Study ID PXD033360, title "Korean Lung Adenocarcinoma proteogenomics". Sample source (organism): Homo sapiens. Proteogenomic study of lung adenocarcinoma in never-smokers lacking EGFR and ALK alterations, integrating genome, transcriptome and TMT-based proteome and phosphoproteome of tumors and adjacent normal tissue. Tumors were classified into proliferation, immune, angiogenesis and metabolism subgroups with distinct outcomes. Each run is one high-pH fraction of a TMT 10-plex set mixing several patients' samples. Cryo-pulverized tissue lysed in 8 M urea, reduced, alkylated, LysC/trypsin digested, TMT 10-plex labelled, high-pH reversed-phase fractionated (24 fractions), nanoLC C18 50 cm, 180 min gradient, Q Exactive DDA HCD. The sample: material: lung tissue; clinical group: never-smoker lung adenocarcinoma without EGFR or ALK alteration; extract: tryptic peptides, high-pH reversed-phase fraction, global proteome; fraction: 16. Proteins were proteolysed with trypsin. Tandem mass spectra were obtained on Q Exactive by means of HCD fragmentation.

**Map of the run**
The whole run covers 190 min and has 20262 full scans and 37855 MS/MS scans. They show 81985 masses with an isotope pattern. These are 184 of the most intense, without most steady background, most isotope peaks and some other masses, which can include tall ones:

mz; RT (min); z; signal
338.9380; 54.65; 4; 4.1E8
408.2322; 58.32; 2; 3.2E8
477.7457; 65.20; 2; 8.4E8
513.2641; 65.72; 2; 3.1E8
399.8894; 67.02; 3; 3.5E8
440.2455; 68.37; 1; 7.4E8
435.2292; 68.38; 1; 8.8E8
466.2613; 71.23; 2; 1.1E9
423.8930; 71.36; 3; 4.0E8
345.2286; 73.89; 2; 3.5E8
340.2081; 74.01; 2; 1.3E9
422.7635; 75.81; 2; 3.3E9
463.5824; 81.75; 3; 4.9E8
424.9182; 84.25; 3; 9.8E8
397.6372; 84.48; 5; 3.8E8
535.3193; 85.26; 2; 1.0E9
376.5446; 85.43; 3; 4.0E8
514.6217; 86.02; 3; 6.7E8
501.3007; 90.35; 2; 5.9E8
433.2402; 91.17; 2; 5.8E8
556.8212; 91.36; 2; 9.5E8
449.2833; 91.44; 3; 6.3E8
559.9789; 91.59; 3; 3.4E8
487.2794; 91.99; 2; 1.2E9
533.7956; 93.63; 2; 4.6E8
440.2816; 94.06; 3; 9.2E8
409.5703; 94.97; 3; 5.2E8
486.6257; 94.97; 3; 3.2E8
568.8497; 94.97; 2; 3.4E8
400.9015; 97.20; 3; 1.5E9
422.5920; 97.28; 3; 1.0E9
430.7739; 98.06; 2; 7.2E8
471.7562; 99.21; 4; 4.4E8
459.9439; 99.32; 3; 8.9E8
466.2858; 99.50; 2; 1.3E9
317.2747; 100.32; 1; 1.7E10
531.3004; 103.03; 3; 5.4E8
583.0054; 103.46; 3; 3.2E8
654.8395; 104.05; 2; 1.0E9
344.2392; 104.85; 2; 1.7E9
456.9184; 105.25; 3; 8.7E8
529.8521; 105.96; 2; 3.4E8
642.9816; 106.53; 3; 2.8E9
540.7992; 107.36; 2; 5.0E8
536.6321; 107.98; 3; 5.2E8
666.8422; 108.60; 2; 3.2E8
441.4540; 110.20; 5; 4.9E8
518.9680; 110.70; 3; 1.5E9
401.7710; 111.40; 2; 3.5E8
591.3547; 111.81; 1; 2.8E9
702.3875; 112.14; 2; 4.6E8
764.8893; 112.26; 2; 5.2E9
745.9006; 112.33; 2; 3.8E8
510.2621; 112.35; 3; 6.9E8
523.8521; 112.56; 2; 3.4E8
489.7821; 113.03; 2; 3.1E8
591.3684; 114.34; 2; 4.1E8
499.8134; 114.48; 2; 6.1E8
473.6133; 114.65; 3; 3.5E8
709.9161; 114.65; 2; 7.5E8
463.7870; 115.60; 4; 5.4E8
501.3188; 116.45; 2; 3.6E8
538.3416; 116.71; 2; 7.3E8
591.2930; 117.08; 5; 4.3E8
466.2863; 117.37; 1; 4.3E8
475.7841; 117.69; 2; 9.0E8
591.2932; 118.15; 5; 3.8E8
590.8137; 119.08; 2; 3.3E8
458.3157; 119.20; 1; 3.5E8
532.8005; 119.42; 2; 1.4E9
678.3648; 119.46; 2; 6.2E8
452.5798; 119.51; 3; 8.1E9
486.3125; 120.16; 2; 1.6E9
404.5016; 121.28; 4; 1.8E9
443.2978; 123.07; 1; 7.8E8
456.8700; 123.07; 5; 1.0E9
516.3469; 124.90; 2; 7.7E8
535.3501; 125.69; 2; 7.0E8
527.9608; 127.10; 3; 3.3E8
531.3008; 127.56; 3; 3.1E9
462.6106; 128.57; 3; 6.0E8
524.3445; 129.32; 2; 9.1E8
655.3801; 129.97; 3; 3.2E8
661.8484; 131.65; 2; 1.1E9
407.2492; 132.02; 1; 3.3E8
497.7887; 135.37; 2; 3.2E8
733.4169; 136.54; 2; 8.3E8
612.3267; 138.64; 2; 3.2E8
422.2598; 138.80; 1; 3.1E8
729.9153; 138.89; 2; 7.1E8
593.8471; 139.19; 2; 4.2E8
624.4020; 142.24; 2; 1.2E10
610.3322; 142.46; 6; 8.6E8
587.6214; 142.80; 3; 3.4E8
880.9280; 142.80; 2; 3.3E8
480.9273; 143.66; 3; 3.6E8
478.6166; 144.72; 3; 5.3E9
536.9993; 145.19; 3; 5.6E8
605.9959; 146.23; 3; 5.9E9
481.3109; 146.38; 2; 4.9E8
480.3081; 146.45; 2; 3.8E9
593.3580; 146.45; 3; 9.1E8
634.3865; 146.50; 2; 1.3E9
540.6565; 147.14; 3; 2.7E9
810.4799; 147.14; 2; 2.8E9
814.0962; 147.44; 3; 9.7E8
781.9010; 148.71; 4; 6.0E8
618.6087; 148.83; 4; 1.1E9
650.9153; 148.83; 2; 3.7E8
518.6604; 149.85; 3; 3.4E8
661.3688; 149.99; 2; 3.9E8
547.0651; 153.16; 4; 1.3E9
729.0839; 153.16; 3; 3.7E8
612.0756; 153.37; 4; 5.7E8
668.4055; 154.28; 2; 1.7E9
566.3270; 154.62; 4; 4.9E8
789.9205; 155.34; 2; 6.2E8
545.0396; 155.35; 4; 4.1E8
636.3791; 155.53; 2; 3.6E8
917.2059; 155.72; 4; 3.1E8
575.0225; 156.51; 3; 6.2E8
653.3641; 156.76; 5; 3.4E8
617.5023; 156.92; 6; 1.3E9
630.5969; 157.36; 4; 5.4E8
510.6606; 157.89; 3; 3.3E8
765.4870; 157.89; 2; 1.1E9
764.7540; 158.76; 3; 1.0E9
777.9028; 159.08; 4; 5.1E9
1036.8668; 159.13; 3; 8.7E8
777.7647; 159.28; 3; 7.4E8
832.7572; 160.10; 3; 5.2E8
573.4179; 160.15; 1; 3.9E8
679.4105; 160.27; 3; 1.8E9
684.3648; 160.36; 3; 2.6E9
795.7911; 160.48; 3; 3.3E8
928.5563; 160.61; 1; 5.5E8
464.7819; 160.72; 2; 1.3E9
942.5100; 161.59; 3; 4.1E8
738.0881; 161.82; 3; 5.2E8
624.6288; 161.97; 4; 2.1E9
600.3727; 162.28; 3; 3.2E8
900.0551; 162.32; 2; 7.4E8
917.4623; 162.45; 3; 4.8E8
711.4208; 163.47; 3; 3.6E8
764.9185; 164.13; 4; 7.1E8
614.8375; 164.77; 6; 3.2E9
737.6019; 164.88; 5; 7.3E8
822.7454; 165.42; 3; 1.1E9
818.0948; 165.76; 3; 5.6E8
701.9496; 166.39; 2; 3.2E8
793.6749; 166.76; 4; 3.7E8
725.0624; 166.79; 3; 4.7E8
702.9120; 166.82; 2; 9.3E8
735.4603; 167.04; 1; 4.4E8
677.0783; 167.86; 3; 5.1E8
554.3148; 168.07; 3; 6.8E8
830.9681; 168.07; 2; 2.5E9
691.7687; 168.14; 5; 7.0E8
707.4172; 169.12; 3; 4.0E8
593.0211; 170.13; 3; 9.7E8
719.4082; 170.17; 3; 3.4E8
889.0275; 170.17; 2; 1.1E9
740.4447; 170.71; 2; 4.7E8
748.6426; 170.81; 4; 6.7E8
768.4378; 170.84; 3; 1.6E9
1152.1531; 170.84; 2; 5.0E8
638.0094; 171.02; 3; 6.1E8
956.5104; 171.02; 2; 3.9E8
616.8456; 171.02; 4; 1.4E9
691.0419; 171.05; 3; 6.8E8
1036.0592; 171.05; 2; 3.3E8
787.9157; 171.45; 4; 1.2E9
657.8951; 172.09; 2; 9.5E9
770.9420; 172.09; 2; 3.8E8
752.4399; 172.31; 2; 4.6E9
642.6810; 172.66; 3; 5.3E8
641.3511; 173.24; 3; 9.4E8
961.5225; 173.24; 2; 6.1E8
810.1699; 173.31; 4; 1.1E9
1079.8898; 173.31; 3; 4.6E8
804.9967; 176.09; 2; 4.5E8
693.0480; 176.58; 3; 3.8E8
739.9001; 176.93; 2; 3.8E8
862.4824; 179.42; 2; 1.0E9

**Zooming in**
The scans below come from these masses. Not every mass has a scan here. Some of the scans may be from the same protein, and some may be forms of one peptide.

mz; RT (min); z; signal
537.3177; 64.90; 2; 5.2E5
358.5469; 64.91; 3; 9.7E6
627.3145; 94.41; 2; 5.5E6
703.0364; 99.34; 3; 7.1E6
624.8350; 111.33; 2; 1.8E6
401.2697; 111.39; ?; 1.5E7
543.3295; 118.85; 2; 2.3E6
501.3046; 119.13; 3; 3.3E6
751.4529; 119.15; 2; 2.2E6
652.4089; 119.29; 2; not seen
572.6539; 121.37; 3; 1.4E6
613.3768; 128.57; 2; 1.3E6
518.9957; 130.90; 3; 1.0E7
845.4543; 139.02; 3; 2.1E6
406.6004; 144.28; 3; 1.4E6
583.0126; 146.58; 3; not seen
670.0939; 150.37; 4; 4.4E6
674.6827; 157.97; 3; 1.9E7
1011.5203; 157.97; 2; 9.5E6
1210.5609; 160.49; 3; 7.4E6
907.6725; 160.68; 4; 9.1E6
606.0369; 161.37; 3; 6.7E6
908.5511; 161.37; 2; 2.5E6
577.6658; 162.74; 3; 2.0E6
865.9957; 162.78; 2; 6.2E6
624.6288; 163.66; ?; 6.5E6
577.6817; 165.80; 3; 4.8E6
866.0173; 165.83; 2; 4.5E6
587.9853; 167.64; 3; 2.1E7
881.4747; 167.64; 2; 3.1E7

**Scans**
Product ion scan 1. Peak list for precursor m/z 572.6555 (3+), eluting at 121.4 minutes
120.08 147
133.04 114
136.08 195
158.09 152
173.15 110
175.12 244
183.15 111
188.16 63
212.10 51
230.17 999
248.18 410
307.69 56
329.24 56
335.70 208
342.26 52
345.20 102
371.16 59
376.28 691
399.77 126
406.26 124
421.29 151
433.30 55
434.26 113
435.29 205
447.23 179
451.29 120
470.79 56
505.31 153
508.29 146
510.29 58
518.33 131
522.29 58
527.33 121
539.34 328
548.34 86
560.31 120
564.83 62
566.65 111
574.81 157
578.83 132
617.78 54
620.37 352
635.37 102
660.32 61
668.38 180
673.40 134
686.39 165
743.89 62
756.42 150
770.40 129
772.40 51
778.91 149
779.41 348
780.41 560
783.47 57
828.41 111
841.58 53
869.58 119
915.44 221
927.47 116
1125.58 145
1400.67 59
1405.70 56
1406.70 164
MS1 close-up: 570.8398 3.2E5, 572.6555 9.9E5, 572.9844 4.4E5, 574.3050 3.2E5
Hits: {"(+229.16)-DLSRENVLITGGGR": "70%", "none of these": "30%"}
From: Short-chain dehydrogenase/reductase 3 (DHRS3, O75911), if the peptide is right
Explained peaks: 158.09 [y(1)-NH3], 175.12 [y(1)], 230.17 [intact tag], 345.20 [b(1)], 447.23 [y(5)], 522.29 [b(7)^2], 560.31 [y(6)], 566.65 [parent-H2O^3], 578.83 [b(8)^2], 635.37 [b(9)^2], 673.40 [y(7)], 686.39 [y(13)^2], 927.47 [b(6)-NH3]

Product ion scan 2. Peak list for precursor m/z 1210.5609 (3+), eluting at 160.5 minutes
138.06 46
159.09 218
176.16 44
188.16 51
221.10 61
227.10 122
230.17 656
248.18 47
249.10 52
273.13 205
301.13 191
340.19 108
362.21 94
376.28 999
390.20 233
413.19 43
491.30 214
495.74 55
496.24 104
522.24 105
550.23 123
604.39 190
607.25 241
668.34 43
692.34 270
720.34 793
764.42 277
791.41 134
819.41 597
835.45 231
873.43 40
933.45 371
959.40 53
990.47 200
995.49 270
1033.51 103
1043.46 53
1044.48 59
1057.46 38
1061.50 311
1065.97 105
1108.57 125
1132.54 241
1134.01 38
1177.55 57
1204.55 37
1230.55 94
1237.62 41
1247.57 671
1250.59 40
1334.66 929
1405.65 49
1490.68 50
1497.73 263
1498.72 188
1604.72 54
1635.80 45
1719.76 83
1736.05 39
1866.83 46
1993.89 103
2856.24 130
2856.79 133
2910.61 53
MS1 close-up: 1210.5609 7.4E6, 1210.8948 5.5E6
Hits: {"(+229.16)-C(+57.02)C(+57.02)GLVNGAADWGNNFQHYPELC(+57.02)AC(+57.02)LDK(+229.16) via the M+2 peak": "98%"}
From: Tetraspanin-8 (TSPAN8, P19075)
Explained peaks: 159.09 [imm(W)], 227.10 [int PE], 230.17 [intact tag], 273.13 [int HY-CO], 301.13 [int HY], 340.19 [int PEL], 362.21 [a(1)], 376.28 [y(1)], 390.20 [b(1)], 413.19 [int FQH], 491.30 [y(2)], 522.24 [a(2)], 550.23 [b(2)], 604.39 [y(3)], 607.25 [b(3)], 692.34 [a(4)], 720.34 [b(4)], 764.42 [y(4)], 791.41 [a(5)], 819.41 [b(5)], 835.45 [y(5)], 933.45 [b(6)], 990.47 [b(7)], 995.49 [y(6)], 1033.51 [a(8)], 1044.48 [b(8)-NH3], 1057.46 [b(17)-NH3^2], 1061.50 [b(8)], 1065.97 [b(17)^2], 1108.57 [y(7)], 1132.54 [b(9)], 1230.55 [b(10)-NH3], 1237.62 [y(8)], 1247.57 [b(10)], 1334.66 [y(9)], 1490.68 [b(12)], 1497.73 [y(10)], 1604.72 [b(13)], 1993.89 [b(16)]

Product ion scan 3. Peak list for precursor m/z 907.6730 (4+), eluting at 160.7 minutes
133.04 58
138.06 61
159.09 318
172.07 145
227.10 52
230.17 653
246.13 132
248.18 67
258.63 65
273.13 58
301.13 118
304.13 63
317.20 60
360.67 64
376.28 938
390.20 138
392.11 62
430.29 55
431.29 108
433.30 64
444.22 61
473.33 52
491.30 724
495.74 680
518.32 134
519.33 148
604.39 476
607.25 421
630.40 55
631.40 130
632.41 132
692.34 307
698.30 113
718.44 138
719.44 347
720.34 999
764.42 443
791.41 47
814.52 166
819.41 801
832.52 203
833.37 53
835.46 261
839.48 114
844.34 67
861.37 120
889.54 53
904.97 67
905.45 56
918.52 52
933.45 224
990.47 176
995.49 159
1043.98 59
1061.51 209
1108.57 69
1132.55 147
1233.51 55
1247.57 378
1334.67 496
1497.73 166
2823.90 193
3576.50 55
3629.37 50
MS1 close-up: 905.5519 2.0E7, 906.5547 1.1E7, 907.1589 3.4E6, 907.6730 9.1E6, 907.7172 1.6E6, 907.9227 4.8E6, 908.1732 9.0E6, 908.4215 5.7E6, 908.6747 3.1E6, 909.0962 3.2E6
Hits: {"(+229.16)-C(+57.02)C(+57.02)GLVNGAADWGNNFQHYPELC(+57.02)AC(+57.02)LDK(+229.16)": "99%"}
From: Tetraspanin-8 (TSPAN8, P19075)
Explained peaks: 133.04 [imm(C(cam))], 159.09 [imm(W)], 172.07 [int NG], 227.10 [int PE], 230.17 [intact tag], 273.13 [int HY-CO], 301.13 [int HY], 376.28 [y(1)], 390.20 [b(1)], 392.11 [int C(+57.02)AC(+57.02)], 491.30 [y(2)], 604.39 [y(3)], 607.25 [b(3)], 692.34 [a(4)], 720.34 [b(4)], 764.42 [y(4)], 791.41 [a(5)], 819.41 [b(5)], 835.46 [y(5)], 905.45 [a(6)], 933.45 [b(6)], 990.47 [b(7)], 995.49 [y(6)], 1061.51 [b(8)], 1108.57 [y(7)], 1132.55 [b(9)], 1247.57 [b(10)], 1334.67 [y(9)], 1497.73 [y(10)]

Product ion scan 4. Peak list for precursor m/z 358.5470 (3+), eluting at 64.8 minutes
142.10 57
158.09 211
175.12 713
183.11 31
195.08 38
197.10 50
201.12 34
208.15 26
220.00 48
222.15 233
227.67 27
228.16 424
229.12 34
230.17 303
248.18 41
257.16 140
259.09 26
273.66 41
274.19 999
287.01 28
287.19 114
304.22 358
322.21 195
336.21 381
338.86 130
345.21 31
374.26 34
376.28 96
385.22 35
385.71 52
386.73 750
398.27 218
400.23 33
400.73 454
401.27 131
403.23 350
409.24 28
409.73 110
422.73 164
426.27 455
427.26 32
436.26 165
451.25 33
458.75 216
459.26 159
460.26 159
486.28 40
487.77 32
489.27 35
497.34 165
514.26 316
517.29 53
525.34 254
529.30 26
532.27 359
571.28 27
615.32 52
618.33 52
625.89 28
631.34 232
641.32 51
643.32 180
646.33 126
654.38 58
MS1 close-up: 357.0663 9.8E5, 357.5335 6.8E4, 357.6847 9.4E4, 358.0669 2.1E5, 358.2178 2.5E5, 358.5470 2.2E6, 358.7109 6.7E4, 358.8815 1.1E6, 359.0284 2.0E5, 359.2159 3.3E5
Hits: {"(+229.16)-GRVEEVR": "99%"}
From: Cyclin-dependent kinase inhibitor 2A (CDKN2A, P42771)
Explained peaks: 158.09 [y(1)-NH3], 175.12 [y(1)], 201.12 [int VE-CO], 222.15 [b(2)^2], 229.12 [int VE], 230.17 [intact tag], 257.16 [y(2)-NH3], 259.09 [int EE], 274.19 [y(2)], 287.19 [b(1)], 336.21 [b(4)^2], 385.22 [y(3)-H2O], 385.71 [y(6)-NH3^2], 400.73 [b(5)^2], 403.23 [y(3)], 426.27 [b(2)-NH3], 514.26 [y(4)-H2O], 525.34 [b(3)-NH3], 532.27 [y(4)], 631.34 [y(5)], 654.38 [b(4)-NH3]

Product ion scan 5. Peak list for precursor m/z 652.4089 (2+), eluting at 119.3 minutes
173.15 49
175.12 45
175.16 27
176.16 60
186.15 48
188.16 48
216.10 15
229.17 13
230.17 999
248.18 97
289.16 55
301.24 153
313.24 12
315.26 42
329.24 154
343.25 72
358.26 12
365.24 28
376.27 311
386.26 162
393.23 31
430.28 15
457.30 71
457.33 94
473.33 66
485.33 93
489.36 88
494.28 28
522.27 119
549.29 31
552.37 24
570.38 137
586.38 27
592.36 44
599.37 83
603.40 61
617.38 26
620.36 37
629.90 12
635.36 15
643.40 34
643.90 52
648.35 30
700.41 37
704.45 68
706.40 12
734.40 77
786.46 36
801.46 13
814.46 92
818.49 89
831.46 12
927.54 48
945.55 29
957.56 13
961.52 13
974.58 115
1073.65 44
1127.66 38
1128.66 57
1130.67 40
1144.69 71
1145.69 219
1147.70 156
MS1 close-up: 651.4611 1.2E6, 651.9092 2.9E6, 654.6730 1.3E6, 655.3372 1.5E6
Hits: {"(+229.16)-VGVNTNLK(+229.16) via the M+1 peak": "90%"}
From: TRPM8 channel-associated factor 2 (TCAF2, A6NFQ2)
Explained peaks: 230.17 [intact tag], 301.24 [a(1)], 329.24 [b(1)], 358.26 [a(2)], 376.27 [y(1)], 386.26 [b(2)], 457.33 [a(3)], 485.33 [b(3)], 489.36 [y(2)], 586.38 [y(3)-NH3], 599.37 [b(4)], 603.40 [y(3)], 643.40 [parent-NH3^2], 643.90 [parent-NH3^2+i], 700.41 [b(5)], 704.45 [y(4)], 786.46 [a(6)], 801.46 [y(5)-NH3], 814.46 [b(6)], 818.49 [y(5)], 927.54 [b(7)], 957.56 [y(7)-NH3], 974.58 [y(7)]

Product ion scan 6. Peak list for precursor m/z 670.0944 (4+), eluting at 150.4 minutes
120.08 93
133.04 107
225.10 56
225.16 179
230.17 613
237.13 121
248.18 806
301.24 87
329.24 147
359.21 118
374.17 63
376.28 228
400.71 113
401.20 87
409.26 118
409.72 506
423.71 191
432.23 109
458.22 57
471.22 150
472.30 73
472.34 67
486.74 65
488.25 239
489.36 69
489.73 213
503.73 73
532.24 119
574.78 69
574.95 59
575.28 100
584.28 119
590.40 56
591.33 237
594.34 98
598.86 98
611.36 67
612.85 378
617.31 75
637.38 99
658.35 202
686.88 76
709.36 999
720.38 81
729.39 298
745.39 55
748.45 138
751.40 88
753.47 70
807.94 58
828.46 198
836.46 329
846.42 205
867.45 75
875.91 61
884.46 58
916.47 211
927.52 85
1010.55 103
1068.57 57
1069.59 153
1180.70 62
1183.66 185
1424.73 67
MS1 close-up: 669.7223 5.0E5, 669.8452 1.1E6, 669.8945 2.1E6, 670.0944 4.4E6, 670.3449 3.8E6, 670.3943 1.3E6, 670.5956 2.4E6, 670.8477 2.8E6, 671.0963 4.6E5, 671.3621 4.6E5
Hits: no peptide assigned

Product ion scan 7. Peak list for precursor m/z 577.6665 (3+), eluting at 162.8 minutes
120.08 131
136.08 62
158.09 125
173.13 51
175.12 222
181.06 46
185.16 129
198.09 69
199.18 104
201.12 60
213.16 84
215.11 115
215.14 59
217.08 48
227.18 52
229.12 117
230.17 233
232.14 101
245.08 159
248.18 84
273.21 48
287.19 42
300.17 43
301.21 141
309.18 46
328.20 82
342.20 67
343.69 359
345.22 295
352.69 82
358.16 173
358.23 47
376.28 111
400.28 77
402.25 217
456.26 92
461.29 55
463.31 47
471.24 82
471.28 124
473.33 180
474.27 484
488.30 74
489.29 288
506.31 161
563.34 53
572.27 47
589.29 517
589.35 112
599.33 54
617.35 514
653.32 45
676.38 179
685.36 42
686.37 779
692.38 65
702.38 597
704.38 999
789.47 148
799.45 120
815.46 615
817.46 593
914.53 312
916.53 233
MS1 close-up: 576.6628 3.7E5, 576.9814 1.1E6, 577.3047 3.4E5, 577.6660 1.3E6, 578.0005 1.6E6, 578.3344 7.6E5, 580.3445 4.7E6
Hits: {"(+229.16)-ATSQSLVILDELGR": "99%"}
From: DNA mismatch repair protein Msh3 (MSH3, P20585)
Explained peaks: 158.09 [y(1)-NH3], 173.13 [int SL-CO], 175.12 [y(1)], 185.16 [int LV-CO], 199.18 [int IL-CO], 201.12 [int SL], 213.16 [int LV], 215.11 [y(2)-NH3], 217.08 [int DE-CO], 227.18 [int IL], 229.12 [int LD], 230.17 [intact tag], 232.14 [y(2)], 245.08 [int DE], 273.21 [a(1)], 301.21 [b(1)], 328.20 [y(3)-NH3], 342.20 [int ILD], 345.22 [y(3)], 358.16 [int LDE], 402.25 [b(2)], 456.26 [y(4)-H2O], 461.29 [a(3)], 471.24 [int ILDE], 471.28 [b(3)-H2O], 474.27 [y(4)], 489.29 [b(3)], 572.27 [y(5)-NH3], 589.29 [y(5)], 589.35 [a(4)], 599.33 [b(4)-H2O], 617.35 [b(4)], 676.38 [a(5)], 686.37 [b(5)-H2O], 702.38 [y(6)], 704.38 [b(5)], 789.47 [a(6)], 799.45 [b(6)-H2O], 815.46 [y(7)], 817.46 [b(6)], 914.53 [y(8)], 916.53 [b(7)]

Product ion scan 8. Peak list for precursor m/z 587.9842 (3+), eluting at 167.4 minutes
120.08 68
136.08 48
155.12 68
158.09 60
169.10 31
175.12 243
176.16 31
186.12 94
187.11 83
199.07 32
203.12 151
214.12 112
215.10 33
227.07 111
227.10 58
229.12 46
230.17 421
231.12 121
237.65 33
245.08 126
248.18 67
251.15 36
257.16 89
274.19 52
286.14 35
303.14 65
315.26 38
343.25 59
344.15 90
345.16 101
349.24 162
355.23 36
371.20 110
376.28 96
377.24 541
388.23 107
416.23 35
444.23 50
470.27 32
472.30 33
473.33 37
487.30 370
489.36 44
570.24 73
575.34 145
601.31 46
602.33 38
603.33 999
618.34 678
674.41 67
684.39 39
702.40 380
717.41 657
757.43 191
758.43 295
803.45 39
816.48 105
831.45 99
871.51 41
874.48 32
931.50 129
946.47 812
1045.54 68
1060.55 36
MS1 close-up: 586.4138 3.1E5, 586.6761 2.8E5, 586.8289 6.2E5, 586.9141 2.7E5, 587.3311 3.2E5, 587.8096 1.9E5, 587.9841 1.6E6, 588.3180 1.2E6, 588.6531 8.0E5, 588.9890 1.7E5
Hits: {"(+229.16)-FPEVEDVVMVNVR": "99%"}
From: Eukaryotic translation initiation factor 2 subunit 1 (EIF2S1, P05198)
Explained peaks: 120.08 [imm(F)], 158.09 [y(1)-NH3], 175.12 [y(1)], 186.12 [int VN-CO], 187.11 [int DV-CO], 203.12 [int VM-CO], 214.12 [int VN], 215.10 [int DV], 227.07 [int ED-H2O], 227.10 [int PE], 229.12 [int EV], 230.17 [intact tag], 231.12 [int VM], 245.08 [int ED], 257.16 [y(2)-NH3], 274.19 [y(2)], 344.15 [int VED], 345.16 [int MVN], 349.24 [a(1)], 371.20 [y(3)-NH3], 377.24 [b(1)], 388.23 [y(3)], 444.23 [int VMVN], 470.27 [y(4)-NH3], 487.30 [y(4)], 570.24 [int PEVED], 575.34 [a(3)], 601.31 [y(5)-NH3], 603.33 [b(3)], 618.34 [y(5)], 674.41 [a(4)], 684.39 [b(4)-H2O], 702.40 [b(4)], 717.41 [y(6)], 803.45 [a(5)], 816.48 [y(7)], 831.45 [b(5)], 931.50 [y(8)], 946.47 [b(6)], 1045.54 [b(7)], 1060.55 [y(9)]

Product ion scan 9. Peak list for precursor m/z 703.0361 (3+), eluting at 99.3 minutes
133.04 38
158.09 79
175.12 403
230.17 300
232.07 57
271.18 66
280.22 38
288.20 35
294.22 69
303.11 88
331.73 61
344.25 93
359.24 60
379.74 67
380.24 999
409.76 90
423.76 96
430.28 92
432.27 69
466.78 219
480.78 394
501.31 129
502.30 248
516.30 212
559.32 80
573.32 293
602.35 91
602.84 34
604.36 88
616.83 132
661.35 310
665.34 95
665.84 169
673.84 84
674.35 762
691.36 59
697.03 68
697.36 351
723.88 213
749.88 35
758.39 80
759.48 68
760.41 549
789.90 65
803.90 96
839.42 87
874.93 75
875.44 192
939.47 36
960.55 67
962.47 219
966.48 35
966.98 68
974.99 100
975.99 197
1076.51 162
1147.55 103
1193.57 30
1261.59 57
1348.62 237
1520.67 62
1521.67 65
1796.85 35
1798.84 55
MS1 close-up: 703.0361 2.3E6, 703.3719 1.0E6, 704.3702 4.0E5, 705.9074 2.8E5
Hits: {"(+229.16)-K(+229.16)GDSNANSDVC(+57.02)AAALR": "99%"}
From: Proline-, glutamic acid- and leucine-rich protein 1 (PELP1, Q8IZL8)
Explained peaks: 133.04 [imm(C(cam))], 158.09 [y(1)-NH3], 175.12 [y(1)], 230.17 [intact tag], 232.07 [int C(+57.02)A], 271.18 [y(2)-NH3], 288.20 [y(2)], 294.22 [b(1)^2], 303.11 [int C(+57.02)AA], 359.24 [y(3)], 380.24 [b(3)^2], 423.76 [b(4)^2], 430.28 [y(4)], 480.78 [b(5)^2], 501.31 [y(5)], 516.30 [b(6)^2], 573.32 [b(7)^2], 616.83 [b(8)^2], 661.35 [y(6)], 665.34 [b(9)-H2O^2], 665.84 [b(9)-NH3^2], 674.35 [b(9)^2], 697.03 [parent-H2O^3], 697.36 [parent-NH3^3], 723.88 [b(10)^2], 759.48 [b(3)], 760.41 [y(7)], 803.90 [b(11)^2], 839.42 [b(12)^2], 874.93 [b(13)^2], 875.44 [y(8)], 960.55 [b(5)], 962.47 [y(9)], 1076.51 [y(10)], 1147.55 [y(11)], 1261.59 [y(12)], 1348.62 [y(13)], 1520.67 [y(15)], 1521.67 [y(15)+i]

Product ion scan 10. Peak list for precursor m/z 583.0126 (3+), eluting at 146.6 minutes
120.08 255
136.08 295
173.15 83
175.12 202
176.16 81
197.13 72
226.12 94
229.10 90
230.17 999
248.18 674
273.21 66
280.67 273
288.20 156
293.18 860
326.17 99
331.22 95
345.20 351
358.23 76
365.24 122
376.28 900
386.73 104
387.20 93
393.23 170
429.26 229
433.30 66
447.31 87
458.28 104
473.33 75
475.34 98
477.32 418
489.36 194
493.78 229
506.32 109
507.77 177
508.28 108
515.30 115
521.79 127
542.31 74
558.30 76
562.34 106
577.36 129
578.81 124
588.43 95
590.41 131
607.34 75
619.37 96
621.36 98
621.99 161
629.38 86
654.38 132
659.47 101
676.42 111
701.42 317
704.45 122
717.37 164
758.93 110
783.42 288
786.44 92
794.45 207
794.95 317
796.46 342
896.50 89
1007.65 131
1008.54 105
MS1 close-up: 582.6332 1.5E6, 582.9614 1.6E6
Hits: {"(+229.16)-DLGREIENLTK(+229.16) via the M+1 peak": "99%"}
From: Filamin A-interacting protein 1-like (FILIP1L, Q4L180)
Explained peaks: 230.17 [intact tag], 345.20 [b(1)], 376.28 [y(1)], 458.28 [b(2)], 477.32 [y(2)], 515.30 [b(3)], 521.79 [b(7)^2], 578.81 [b(8)^2], 590.41 [y(3)], 654.38 [b(4)-NH3], 701.42 [y(10)^2], 704.45 [y(4)], 783.42 [b(5)-NH3], 896.50 [b(6)-NH3]

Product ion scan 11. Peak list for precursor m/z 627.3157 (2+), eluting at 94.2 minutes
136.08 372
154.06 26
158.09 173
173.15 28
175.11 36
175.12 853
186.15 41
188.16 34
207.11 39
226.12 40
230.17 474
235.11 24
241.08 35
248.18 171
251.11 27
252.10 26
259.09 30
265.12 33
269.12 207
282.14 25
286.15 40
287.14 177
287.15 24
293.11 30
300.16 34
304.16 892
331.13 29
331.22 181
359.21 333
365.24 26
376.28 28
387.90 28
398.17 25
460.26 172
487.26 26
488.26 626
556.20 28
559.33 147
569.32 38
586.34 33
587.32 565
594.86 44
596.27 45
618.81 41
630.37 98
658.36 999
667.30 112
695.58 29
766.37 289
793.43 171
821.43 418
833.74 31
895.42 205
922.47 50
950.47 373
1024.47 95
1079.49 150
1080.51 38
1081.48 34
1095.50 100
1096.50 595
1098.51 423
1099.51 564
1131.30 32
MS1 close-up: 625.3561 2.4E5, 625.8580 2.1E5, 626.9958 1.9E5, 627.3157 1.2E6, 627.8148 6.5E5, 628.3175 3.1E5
Hits: {"(+229.16)-EEVAYEER": "99%"}
From: Heme-binding protein 1 (HEBP1, Q9NRV9)
Explained peaks: 136.08 [imm(Y)], 158.09 [y(1)-NH3], 175.12 [y(1)], 207.11 [int AY-CO], 230.17 [intact tag], 235.11 [int AY], 241.08 [int EE-H2O], 259.09 [int EE], 265.12 [int YE-CO], 282.14 [int EVA-H2O], 286.15 [y(2)-H2O], 287.14 [y(2)-NH3], 293.11 [int YE], 300.16 [int EVA], 304.16 [y(2)], 331.22 [a(1)], 359.21 [b(1)], 460.26 [a(2)], 488.26 [b(2)], 559.33 [a(3)], 569.32 [b(3)-H2O], 587.32 [b(3)], 596.27 [y(4)], 630.37 [a(4)], 658.36 [b(4)], 667.30 [y(5)], 766.37 [y(6)], 793.43 [a(5)], 821.43 [b(5)], 895.42 [y(7)], 922.47 [a(6)], 950.47 [b(6)]

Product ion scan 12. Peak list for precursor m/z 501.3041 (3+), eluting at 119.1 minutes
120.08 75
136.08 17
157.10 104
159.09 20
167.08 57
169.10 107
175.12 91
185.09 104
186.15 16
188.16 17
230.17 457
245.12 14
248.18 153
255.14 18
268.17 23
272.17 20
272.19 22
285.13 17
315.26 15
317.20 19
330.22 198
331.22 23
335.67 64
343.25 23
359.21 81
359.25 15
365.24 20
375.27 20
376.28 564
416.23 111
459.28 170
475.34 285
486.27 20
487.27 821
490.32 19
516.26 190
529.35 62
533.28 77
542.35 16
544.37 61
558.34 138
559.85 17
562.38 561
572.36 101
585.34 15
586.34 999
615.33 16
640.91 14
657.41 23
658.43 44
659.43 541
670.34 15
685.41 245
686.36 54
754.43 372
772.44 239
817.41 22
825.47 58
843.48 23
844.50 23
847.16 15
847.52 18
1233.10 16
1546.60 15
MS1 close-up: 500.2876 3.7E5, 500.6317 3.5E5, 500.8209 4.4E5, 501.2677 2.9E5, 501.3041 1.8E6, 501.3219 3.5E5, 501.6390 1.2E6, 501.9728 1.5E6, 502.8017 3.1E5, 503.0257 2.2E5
Hits: {"(+229.16)-EGAVVSAPSVK(+229.16)": "99%"}
From: Protein scribble homolog (SCRIB, Q14160)
Explained peaks: 157.10 [int PS-CO], 167.08 [int PS-H2O], 169.10 [int AP], 185.09 [int PS], 230.17 [intact tag], 330.22 [y(4)^2], 331.22 [a(1)], 359.21 [b(1)], 359.25 [y(1)-NH3], 376.28 [y(1)], 416.23 [b(2)], 459.28 [a(3)], 475.34 [y(2)], 487.27 [b(3)], 544.37 [y(3)-H2O], 558.34 [a(4)], 562.38 [y(3)], 586.34 [b(4)], 657.41 [a(5)], 659.43 [y(4)], 685.41 [b(5)], 754.43 [b(6)-H2O], 772.44 [b(6)], 825.47 [b(7)-H2O], 843.48 [b(7)]

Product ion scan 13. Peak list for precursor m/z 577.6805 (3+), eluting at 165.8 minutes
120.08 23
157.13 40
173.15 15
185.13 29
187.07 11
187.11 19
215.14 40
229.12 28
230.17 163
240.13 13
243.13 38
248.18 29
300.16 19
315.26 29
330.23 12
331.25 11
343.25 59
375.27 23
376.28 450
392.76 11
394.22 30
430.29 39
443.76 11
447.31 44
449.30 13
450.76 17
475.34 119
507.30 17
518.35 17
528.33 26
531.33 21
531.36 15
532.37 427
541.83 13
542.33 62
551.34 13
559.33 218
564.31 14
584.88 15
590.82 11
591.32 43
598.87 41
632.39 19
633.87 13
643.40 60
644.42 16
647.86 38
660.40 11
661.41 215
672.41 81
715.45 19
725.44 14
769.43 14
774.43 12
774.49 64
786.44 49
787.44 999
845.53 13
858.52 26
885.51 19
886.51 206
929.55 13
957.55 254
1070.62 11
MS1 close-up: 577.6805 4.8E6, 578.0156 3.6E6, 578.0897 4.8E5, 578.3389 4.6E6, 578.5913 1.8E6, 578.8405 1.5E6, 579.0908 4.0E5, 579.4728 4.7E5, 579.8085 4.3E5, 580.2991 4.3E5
Hits: {"(+229.16)-LSEIDVALEGVK(+229.16)": "99%"}
From: a variant or close relative of EF-hand domain-containing protein D2 (EFHD2, Q96C19)
Explained peaks: 157.13 [int AL-CO], 185.13 [int AL], 187.07 [int EG], 215.14 [int EI-CO], 229.12 [int ID], 230.17 [intact tag], 243.13 [int EI], 300.16 [int LEG], 315.26 [a(1)], 343.25 [b(1)], 376.28 [y(1)], 430.29 [b(2)], 475.34 [y(2)], 531.33 [a(3)], 532.37 [y(3)], 559.33 [b(3)], 643.40 [y(4)-H2O], 644.42 [a(4)], 661.41 [y(4)], 672.41 [b(4)], 769.43 [b(5)-H2O], 774.49 [y(5)], 787.44 [b(5)], 845.53 [y(6)], 858.52 [a(6)], 886.51 [b(6)], 929.55 [a(7)], 957.55 [b(7)], 1070.62 [b(8)]

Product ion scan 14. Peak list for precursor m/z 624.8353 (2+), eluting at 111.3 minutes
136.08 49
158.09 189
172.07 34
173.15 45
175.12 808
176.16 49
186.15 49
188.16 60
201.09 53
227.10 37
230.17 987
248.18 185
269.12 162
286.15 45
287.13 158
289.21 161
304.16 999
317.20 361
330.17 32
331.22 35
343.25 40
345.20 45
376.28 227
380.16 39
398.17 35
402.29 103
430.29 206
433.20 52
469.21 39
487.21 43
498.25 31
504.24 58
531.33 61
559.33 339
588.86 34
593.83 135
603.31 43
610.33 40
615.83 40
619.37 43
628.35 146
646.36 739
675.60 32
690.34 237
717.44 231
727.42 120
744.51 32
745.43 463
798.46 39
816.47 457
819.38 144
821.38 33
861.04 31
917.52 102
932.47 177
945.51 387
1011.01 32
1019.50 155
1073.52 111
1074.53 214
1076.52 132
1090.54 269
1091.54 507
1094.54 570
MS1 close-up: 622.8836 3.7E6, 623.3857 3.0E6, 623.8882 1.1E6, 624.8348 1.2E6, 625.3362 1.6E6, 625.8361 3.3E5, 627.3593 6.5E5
Hits: {"(+229.16)-SLQ(+0.98)SVAEER": "99%"}
From: Large ribosomal subunit protein eL15 (RPL15, P61313)
Explained peaks: 158.09 [y(1)-NH3], 175.12 [y(1)], 201.09 [int AE], 230.17 [intact tag], 286.15 [y(2)-H2O], 287.13 [y(2)-NH3], 289.21 [a(1)], 304.16 [y(2)], 317.20 [b(1)], 330.17 [int LQ(+0.98)S], 402.29 [a(2)], 430.29 [b(2)], 433.20 [y(3)], 487.21 [y(4)-NH3], 504.24 [y(4)], 531.33 [a(3)], 559.33 [b(3)], 603.31 [y(5)], 615.83 [parent-H2O^2], 628.35 [b(4)-H2O], 646.36 [b(4)], 690.34 [y(6)], 717.44 [a(5)], 727.42 [b(5)-H2O], 745.43 [b(5)], 798.46 [b(6)-H2O], 816.47 [b(6)], 819.38 [y(7)], 917.52 [a(7)], 932.47 [y(8)], 945.51 [b(7)]

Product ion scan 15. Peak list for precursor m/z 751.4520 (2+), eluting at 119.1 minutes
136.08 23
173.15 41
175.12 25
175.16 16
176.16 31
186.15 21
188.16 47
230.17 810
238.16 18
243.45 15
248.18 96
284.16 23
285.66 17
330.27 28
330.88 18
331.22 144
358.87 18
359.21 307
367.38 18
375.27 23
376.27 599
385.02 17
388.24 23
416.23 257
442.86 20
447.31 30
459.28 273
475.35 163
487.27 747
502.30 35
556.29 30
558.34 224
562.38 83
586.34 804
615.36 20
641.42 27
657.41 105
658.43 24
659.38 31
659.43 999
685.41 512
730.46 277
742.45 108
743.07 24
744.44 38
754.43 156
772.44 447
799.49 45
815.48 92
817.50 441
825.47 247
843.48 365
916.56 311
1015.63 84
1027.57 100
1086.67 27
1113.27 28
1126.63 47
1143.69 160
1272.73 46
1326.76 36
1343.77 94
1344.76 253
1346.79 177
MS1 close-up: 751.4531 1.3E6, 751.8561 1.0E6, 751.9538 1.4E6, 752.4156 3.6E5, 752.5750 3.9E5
Same neutral mass as scan 12, in a different charge state and at about the same time. The peaks in common include that scan's b(4), b(5), b(6), b(7), y(1), y(2), y(3) and y(4).
Hits: {"(+229.16)-EGAVVSAPSVK(+229.16)": "99%"}
From: Protein scribble homolog (SCRIB, Q14160)
Explained peaks: 230.17 [intact tag], 284.16 [int PSV], 331.22 [a(1)], 359.21 [b(1)], 376.27 [y(1)], 388.24 [a(2)], 416.23 [b(2)], 459.28 [a(3)], 475.35 [y(2)], 487.27 [b(3)], 558.34 [a(4)], 562.38 [y(3)], 586.34 [b(4)], 641.42 [y(4)-H2O], 657.41 [a(5)], 659.43 [y(4)], 685.41 [b(5)], 730.46 [y(5)], 742.45 [parent-H2O^2], 744.44 [a(6)], 754.43 [b(6)-H2O], 772.44 [b(6)], 799.49 [y(6)-H2O], 815.48 [a(7)], 817.50 [y(6)], 825.47 [b(7)-H2O], 843.48 [b(7)], 916.56 [y(7)], 1015.63 [y(8)], 1027.57 [b(9)], 1086.67 [y(9)], 1126.63 [b(10)], 1143.69 [y(10)]

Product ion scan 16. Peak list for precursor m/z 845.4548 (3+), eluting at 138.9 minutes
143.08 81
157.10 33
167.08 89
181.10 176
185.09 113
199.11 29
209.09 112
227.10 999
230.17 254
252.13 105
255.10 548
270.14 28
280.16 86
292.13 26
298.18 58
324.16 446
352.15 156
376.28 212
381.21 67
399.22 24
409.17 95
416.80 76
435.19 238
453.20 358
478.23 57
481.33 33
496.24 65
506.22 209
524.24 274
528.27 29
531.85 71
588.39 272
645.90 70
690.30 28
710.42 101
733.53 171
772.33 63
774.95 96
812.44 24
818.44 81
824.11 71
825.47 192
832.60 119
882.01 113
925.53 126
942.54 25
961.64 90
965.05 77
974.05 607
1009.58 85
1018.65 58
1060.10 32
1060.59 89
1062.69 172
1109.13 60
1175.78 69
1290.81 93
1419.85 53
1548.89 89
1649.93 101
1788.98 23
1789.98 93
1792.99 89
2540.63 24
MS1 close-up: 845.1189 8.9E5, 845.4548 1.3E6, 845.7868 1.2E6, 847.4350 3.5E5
Hits: {"(+42.01)-M(+15.99)EPTAPSLTEEDLTEVK(+229.16)K(+229.16)": "90%"}
From: B-cell lymphoma/leukemia 10 (BCL10, O95999)
Explained peaks: 230.17 [intact tag], 252.13 [int PTA-H2O], 255.10 [b(2)-CH4SO], 270.14 [int PTA], 280.16 [int PSL-H2O], 298.18 [int PSL], 352.15 [b(3)-CH4SO], 376.28 [y(1)], 399.22 [int PSLT], 416.80 [y(3)^2], 453.20 [b(4)-CH4SO], 481.33 [y(4)^2], 524.24 [b(5)-CH4SO], 528.27 [int PSLTE], 531.85 [y(5)^2], 588.39 [y(6)^2], 645.90 [y(7)^2], 710.42 [y(8)^2], 733.53 [y(2)], 774.95 [y(9)^2], 824.11 [parent-CH4SO^3], 825.47 [y(10)^2], 832.60 [y(3)], 882.01 [y(11)^2], 925.53 [y(12)^2], 961.64 [y(4)], 965.05 [y(13)-H2O^2], 974.05 [y(13)^2], 1009.58 [y(14)^2], 1060.10 [y(15)^2], 1062.69 [y(5)], 1175.78 [y(6)], 1290.81 [y(7)], 1419.85 [y(8)], 1548.89 [y(9)], 1649.93 [y(10)]

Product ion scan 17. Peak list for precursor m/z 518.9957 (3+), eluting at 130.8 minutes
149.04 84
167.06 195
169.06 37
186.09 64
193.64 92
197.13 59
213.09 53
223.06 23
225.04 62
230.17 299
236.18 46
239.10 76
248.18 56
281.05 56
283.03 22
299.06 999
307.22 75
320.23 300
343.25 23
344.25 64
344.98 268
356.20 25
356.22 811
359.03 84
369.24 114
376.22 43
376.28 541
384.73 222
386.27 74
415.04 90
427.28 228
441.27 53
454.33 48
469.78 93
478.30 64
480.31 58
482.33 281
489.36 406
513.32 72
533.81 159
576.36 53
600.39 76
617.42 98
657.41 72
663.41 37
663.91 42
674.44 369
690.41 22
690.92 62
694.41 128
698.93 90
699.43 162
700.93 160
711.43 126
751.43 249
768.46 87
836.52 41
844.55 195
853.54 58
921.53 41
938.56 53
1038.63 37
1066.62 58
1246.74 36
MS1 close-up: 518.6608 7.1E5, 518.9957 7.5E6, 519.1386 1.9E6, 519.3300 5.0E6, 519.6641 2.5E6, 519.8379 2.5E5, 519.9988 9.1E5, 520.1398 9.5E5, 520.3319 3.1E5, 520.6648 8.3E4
Hits: {"(+229.16)-RLPDGIGQLK(+229.16)": "99%"}
From: Protein scribble homolog (SCRIB, Q14160)
Explained peaks: 186.09 [int GQ], 193.64 [b(1)^2], 213.09 [int PD], 230.17 [intact tag], 356.22 [b(4)^2], 376.22 [b(5)-NH3^2], 376.28 [y(1)], 384.73 [b(5)^2], 386.27 [b(1)], 441.27 [b(6)^2], 469.78 [b(7)^2], 482.33 [b(2)-NH3], 489.36 [y(2)], 513.32 [parent-NH3^3], 533.81 [b(8)^2], 576.36 [y(9)-H2O^2], 600.39 [y(3)-NH3], 617.42 [y(3)], 657.41 [y(4)-NH3], 674.44 [y(4)], 694.41 [b(4)-NH3], 711.43 [b(4)], 751.43 [b(5)-NH3], 768.46 [b(5)], 844.55 [y(6)], 921.53 [b(7)-NH3], 938.56 [b(7)], 1038.63 [a(8)], 1066.62 [b(8)]

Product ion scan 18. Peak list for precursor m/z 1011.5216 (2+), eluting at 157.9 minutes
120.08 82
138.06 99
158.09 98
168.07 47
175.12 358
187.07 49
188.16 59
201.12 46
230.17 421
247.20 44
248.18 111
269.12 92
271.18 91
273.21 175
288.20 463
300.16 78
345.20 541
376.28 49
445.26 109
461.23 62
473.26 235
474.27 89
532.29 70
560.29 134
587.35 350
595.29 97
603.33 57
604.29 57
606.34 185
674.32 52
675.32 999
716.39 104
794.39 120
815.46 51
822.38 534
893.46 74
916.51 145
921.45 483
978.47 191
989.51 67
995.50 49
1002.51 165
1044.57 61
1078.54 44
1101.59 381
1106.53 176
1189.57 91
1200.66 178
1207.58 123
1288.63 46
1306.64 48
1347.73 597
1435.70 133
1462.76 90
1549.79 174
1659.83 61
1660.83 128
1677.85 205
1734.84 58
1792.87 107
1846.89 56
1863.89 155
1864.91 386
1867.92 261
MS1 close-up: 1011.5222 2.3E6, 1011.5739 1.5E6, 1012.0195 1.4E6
Hits: {"(+229.16)-DQSDFVGQTVELGELR": "99%"}
From: Cyclin-G-associated kinase (GAK, O14976)
Explained peaks: 120.08 [imm(F)], 158.09 [y(1)-NH3], 175.12 [y(1)], 187.07 [int GE], 201.12 [int TV], 230.17 [intact tag], 271.18 [y(2)-NH3], 288.20 [y(2)], 300.16 [int ELG], 345.20 [b(1)], 445.26 [a(2)], 473.26 [b(2)], 474.27 [y(4)], 532.29 [a(3)], 560.29 [b(3)], 587.35 [y(5)], 675.32 [b(4)], 716.39 [y(6)], 794.39 [a(5)], 815.46 [y(7)], 822.38 [b(5)], 893.46 [a(6)], 916.51 [y(8)], 921.45 [b(6)], 978.47 [b(7)], 1002.51 [parent-H2O^2], 1044.57 [y(9)], 1078.54 [a(8)], 1101.59 [y(10)], 1106.53 [b(8)], 1189.57 [b(9)-H2O], 1200.66 [y(11)], 1207.58 [b(9)], 1288.63 [b(10)-H2O], 1306.64 [b(10)], 1347.73 [y(12)], 1435.70 [b(11)], 1462.76 [y(13)], 1549.79 [y(14)], 1659.83 [y(15)-H2O], 1660.83 [y(15)-NH3], 1677.85 [y(15)], 1734.84 [b(14)]

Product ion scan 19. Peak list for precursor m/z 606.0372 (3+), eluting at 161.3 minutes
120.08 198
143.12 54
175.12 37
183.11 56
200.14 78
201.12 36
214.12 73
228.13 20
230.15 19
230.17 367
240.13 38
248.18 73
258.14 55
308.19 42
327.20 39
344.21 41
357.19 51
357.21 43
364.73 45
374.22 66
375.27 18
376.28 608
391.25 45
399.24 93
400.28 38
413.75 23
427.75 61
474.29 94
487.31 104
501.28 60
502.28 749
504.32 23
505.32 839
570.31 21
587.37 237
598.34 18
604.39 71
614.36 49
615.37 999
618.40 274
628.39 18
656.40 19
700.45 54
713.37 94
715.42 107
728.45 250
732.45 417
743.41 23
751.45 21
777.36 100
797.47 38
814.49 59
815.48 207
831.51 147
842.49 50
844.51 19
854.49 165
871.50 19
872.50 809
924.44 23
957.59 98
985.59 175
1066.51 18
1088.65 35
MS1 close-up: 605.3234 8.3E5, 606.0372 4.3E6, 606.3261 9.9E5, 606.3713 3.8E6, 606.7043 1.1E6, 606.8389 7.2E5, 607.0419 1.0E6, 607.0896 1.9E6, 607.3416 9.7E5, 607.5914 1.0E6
Hits: {"(+229.16)-GSQIISGIVNLEK(+229.16)": "99%"}
From: DNA mismatch repair protein Msh3 (MSH3, P20585)
Explained peaks: 183.11 [int IS-H2O], 200.14 [int NL-CO], 201.12 [int IS], 214.12 [int VN], 228.13 [int NL], 230.17 [intact tag], 240.13 [int ISG-H2O], 258.14 [int ISG], 327.20 [int IVN], 357.21 [int SGIV], 374.22 [b(2)], 376.28 [y(1)], 474.29 [a(3)], 487.31 [y(2)-H2O], 502.28 [b(3)], 505.32 [y(2)], 587.37 [a(4)], 598.34 [b(4)-NH3], 615.37 [b(4)], 618.40 [y(3)], 700.45 [a(5)], 715.42 [y(4)-NH3], 728.45 [b(5)], 732.45 [y(4)], 797.47 [b(6)-H2O], 814.49 [y(5)-NH3], 815.48 [b(6)], 831.51 [y(5)], 844.51 [a(7)], 854.49 [b(7)-H2O], 872.50 [b(7)], 957.59 [a(8)], 985.59 [b(8)], 1088.65 [y(8)]

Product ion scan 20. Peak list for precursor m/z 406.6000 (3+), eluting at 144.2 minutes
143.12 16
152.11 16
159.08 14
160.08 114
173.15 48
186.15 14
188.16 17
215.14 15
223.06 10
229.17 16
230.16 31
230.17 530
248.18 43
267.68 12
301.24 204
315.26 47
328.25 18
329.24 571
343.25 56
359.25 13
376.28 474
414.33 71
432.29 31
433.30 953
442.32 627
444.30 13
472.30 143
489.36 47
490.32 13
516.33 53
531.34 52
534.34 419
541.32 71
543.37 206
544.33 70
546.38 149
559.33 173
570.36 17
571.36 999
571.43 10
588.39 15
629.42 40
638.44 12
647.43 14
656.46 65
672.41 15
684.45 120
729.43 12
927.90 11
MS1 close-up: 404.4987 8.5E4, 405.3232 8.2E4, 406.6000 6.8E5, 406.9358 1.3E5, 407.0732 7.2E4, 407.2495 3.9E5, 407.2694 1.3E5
Hits: {"(+229.16)-VLELTGK(+229.16)": "99%"}
From: Glutamine amidotransferase-like class 1 domain-containing protein 3, mitochondrial (GATD3, P0DPI2)
Explained peaks: 159.08 [int TG], 215.14 [int LT], 230.17 [intact tag], 267.68 [y(3)^2], 301.24 [a(1)], 329.24 [b(1)], 359.25 [y(1)-NH3], 376.28 [y(1)], 414.33 [a(2)], 433.30 [y(2)], 442.32 [b(2)], 516.33 [y(3)-H2O], 534.34 [y(3)], 543.37 [a(3)], 571.36 [b(3)], 629.42 [y(4)-H2O], 647.43 [y(4)], 656.46 [a(4)], 684.45 [b(4)]

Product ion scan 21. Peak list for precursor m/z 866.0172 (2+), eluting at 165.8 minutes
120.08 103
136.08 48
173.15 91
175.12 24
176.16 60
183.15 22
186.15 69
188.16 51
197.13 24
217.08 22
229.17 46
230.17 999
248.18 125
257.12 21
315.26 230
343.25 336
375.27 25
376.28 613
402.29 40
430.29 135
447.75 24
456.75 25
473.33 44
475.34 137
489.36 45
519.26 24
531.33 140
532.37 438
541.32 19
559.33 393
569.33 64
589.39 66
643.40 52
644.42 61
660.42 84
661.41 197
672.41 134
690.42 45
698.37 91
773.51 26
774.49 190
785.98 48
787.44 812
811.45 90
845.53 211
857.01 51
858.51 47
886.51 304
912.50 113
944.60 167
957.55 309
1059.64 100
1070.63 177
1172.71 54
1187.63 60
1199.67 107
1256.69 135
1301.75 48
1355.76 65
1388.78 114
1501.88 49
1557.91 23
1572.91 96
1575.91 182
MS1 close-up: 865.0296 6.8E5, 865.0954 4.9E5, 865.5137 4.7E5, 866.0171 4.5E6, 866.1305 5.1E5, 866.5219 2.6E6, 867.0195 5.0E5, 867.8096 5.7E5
The same neutral mass as scan 13, at another charge and at about the same time. Shared peaks include scan 13's b(7), b(8), y(1), y(2), y(3), y(4), y(5) and y(6).
Hits: {"(+229.16)-LSEIDVALEGVK(+229.16)": "99%"}
From: a variant or close relative of EF-hand domain-containing protein D2 (EFHD2, Q96C19)
Explained peaks: 217.08 [int SE], 230.17 [intact tag], 315.26 [a(1)], 343.25 [b(1)], 376.28 [y(1)], 402.29 [a(2)], 430.29 [b(2)], 475.34 [y(2)], 531.33 [a(3)], 532.37 [y(3)], 541.32 [b(3)-H2O], 559.33 [b(3)], 643.40 [y(4)-H2O], 644.42 [a(4)], 661.41 [y(4)], 672.41 [b(4)], 774.49 [y(5)], 787.44 [b(5)], 845.53 [y(6)], 857.01 [parent-H2O^2], 858.51 [a(6)], 886.51 [b(6)], 944.60 [y(7)], 957.55 [b(7)], 1070.63 [b(8)], 1172.71 [y(9)], 1199.67 [b(9)], 1256.69 [b(10)], 1301.75 [y(10)], 1355.76 [b(11)], 1388.78 [y(11)]

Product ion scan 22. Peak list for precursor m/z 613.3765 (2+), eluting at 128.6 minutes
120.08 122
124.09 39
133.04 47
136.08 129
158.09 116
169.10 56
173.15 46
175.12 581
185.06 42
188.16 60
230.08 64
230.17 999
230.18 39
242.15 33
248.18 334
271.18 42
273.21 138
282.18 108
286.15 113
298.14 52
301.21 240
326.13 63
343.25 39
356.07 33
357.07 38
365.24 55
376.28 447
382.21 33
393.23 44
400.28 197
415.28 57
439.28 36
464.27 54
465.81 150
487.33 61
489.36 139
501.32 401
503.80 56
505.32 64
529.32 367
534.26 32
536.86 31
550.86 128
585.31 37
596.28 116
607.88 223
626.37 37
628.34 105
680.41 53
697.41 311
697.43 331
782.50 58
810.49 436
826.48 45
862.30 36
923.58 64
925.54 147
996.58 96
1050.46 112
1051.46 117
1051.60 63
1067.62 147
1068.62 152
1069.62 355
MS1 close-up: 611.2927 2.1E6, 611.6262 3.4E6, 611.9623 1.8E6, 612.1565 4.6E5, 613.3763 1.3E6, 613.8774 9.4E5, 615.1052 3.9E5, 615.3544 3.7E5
Hits: {"(+229.16)-AVEPALLQR": "99%"}
From: Chondroitin sulfate synthase 2 (CHPF, Q8IZ52)
Explained peaks: 158.09 [y(1)-NH3], 175.12 [y(1)], 230.17 [intact tag], 273.21 [a(1)], 282.18 [int PAL], 286.15 [y(2)-NH3], 298.14 [int EPA], 301.21 [b(1)], 400.28 [b(2)], 501.32 [a(3)], 529.32 [b(3)], 626.37 [b(4)], 680.41 [y(6)-NH3], 697.41 [b(5)], 697.43 [y(6)], 782.50 [a(6)], 810.49 [b(6)], 826.48 [y(7)], 923.58 [b(7)], 925.54 [y(8)]

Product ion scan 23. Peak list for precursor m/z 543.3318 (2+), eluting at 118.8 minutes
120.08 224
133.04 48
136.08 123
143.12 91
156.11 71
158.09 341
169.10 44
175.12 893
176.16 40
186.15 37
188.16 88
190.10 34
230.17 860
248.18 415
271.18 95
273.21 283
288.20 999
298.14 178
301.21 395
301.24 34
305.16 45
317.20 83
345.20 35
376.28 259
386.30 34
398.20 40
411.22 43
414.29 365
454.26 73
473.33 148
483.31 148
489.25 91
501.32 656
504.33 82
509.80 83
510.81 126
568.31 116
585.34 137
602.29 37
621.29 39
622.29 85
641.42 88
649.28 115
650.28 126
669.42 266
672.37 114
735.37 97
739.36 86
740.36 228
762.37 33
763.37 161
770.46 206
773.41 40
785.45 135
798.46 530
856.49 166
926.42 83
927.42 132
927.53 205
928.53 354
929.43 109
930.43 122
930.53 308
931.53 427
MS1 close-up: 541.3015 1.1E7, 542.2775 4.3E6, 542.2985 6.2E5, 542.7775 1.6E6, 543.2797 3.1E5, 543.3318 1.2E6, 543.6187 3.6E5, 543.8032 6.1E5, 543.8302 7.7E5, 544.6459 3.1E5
Hits: {"(+229.16)-ALSPAELR": "98%"}
From: Protein scribble homolog (SCRIB, Q14160)
Explained peaks: 158.09 [y(1)-NH3], 169.10 [int PA], 175.12 [y(1)], 230.17 [intact tag], 271.18 [y(2)-NH3], 273.21 [a(1)], 288.20 [y(2)], 298.14 [int PAE], 301.21 [b(1)], 386.30 [a(2)], 411.22 [int PAEL], 414.29 [b(2)], 473.33 [a(3)], 483.31 [b(3)-H2O], 501.32 [b(3)], 568.31 [y(5)-NH3], 585.34 [y(5)], 641.42 [a(5)], 669.42 [b(5)], 672.37 [y(6)], 770.46 [a(6)], 785.45 [y(7)], 798.46 [b(6)]

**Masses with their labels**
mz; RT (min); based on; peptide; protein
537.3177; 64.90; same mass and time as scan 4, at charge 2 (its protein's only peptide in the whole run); (+229.16)-GRVEEVR; CDKN2A (rests on one peptide)
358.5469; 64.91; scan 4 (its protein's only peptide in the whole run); (+229.16)-GRVEEVR; CDKN2A (rests on one peptide)
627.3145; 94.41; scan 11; (+229.16)-EEVAYEER; HEBP1
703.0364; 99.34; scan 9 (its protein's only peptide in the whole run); (+229.16)-K(+229.16)GDSNANSDVC(+57.02)AAALR; PELP1 (rests on one peptide)
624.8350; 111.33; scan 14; (+229.16)-SLQ(+0.98)SVAEER; RPL15
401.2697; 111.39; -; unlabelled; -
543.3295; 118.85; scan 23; (+229.16)-ALSPAELR; SCRIB
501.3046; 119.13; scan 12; (+229.16)-EGAVVSAPSVK(+229.16); SCRIB
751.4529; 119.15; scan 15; (+229.16)-EGAVVSAPSVK(+229.16); SCRIB
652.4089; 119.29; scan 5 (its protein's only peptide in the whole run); (+229.16)-VGVNTNLK(+229.16) via the M+1 peak; TCAF2 (rests on one peptide)
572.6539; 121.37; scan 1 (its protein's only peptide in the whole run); (+229.16)-DLSRENVLITGGGR (uncertain); DHRS3, if the peptide is right (rests on one peptide)
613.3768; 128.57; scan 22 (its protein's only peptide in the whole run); (+229.16)-AVEPALLQR; CHPF (rests on one peptide)
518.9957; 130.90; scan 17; (+229.16)-RLPDGIGQLK(+229.16); SCRIB
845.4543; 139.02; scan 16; (+42.01)-M(+15.99)EPTAPSLTEEDLTEVK(+229.16)K(+229.16); BCL10
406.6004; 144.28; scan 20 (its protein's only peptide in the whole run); (+229.16)-VLELTGK(+229.16); GATD3 (rests on one peptide)
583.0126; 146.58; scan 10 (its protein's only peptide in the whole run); (+229.16)-DLGREIENLTK(+229.16) via the M+1 peak; FILIP1L (rests on one peptide)
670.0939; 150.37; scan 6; unlabelled; -
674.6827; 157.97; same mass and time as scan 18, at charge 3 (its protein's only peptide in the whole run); (+229.16)-DQSDFVGQTVELGELR; GAK (rests on one peptide)
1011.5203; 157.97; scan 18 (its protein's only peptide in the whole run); (+229.16)-DQSDFVGQTVELGELR; GAK (rests on one peptide)
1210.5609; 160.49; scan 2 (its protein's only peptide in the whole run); (+229.16)-C(+57.02)C(+57.02)GLVNGAADWGNNFQHYPELC(+57.02)AC(+57.02)LDK(+229.16) via the M+2 peak; TSPAN8 (rests on one peptide)
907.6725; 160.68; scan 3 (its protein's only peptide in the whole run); (+229.16)-C(+57.02)C(+57.02)GLVNGAADWGNNFQHYPELC(+57.02)AC(+57.02)LDK(+229.16); TSPAN8 (rests on one peptide)
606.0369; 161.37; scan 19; (+229.16)-GSQIISGIVNLEK(+229.16); MSH3
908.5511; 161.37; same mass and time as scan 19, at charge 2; (+229.16)-GSQIISGIVNLEK(+229.16); MSH3
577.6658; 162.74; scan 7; (+229.16)-ATSQSLVILDELGR; MSH3
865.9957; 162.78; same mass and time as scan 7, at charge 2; (+229.16)-ATSQSLVILDELGR; MSH3
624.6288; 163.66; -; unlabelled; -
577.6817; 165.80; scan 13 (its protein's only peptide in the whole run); (+229.16)-LSEIDVALEGVK(+229.16); a variant or close relative of EFHD2 (rests on one peptide)
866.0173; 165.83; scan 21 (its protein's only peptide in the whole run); (+229.16)-LSEIDVALEGVK(+229.16); a variant or close relative of EFHD2 (rests on one peptide)
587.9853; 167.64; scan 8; (+229.16)-FPEVEDVVMVNVR; EIF2S1
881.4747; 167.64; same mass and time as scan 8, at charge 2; (+229.16)-FPEVEDVVMVNVR; EIF2S1

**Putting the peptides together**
- Scans 7 and 19: 2 peptides of DNA mismatch repair protein Msh3 (MSH3, P20585). These scans cover residues 485-497 and 966-979 of its 1137 residues.
- Scans 12, 15, 17 and 23: 3 peptides of Protein scribble homolog (SCRIB, Q14160). These scans cover residues 257-266, 695-705 and 1484-1491 of its 1655 residues.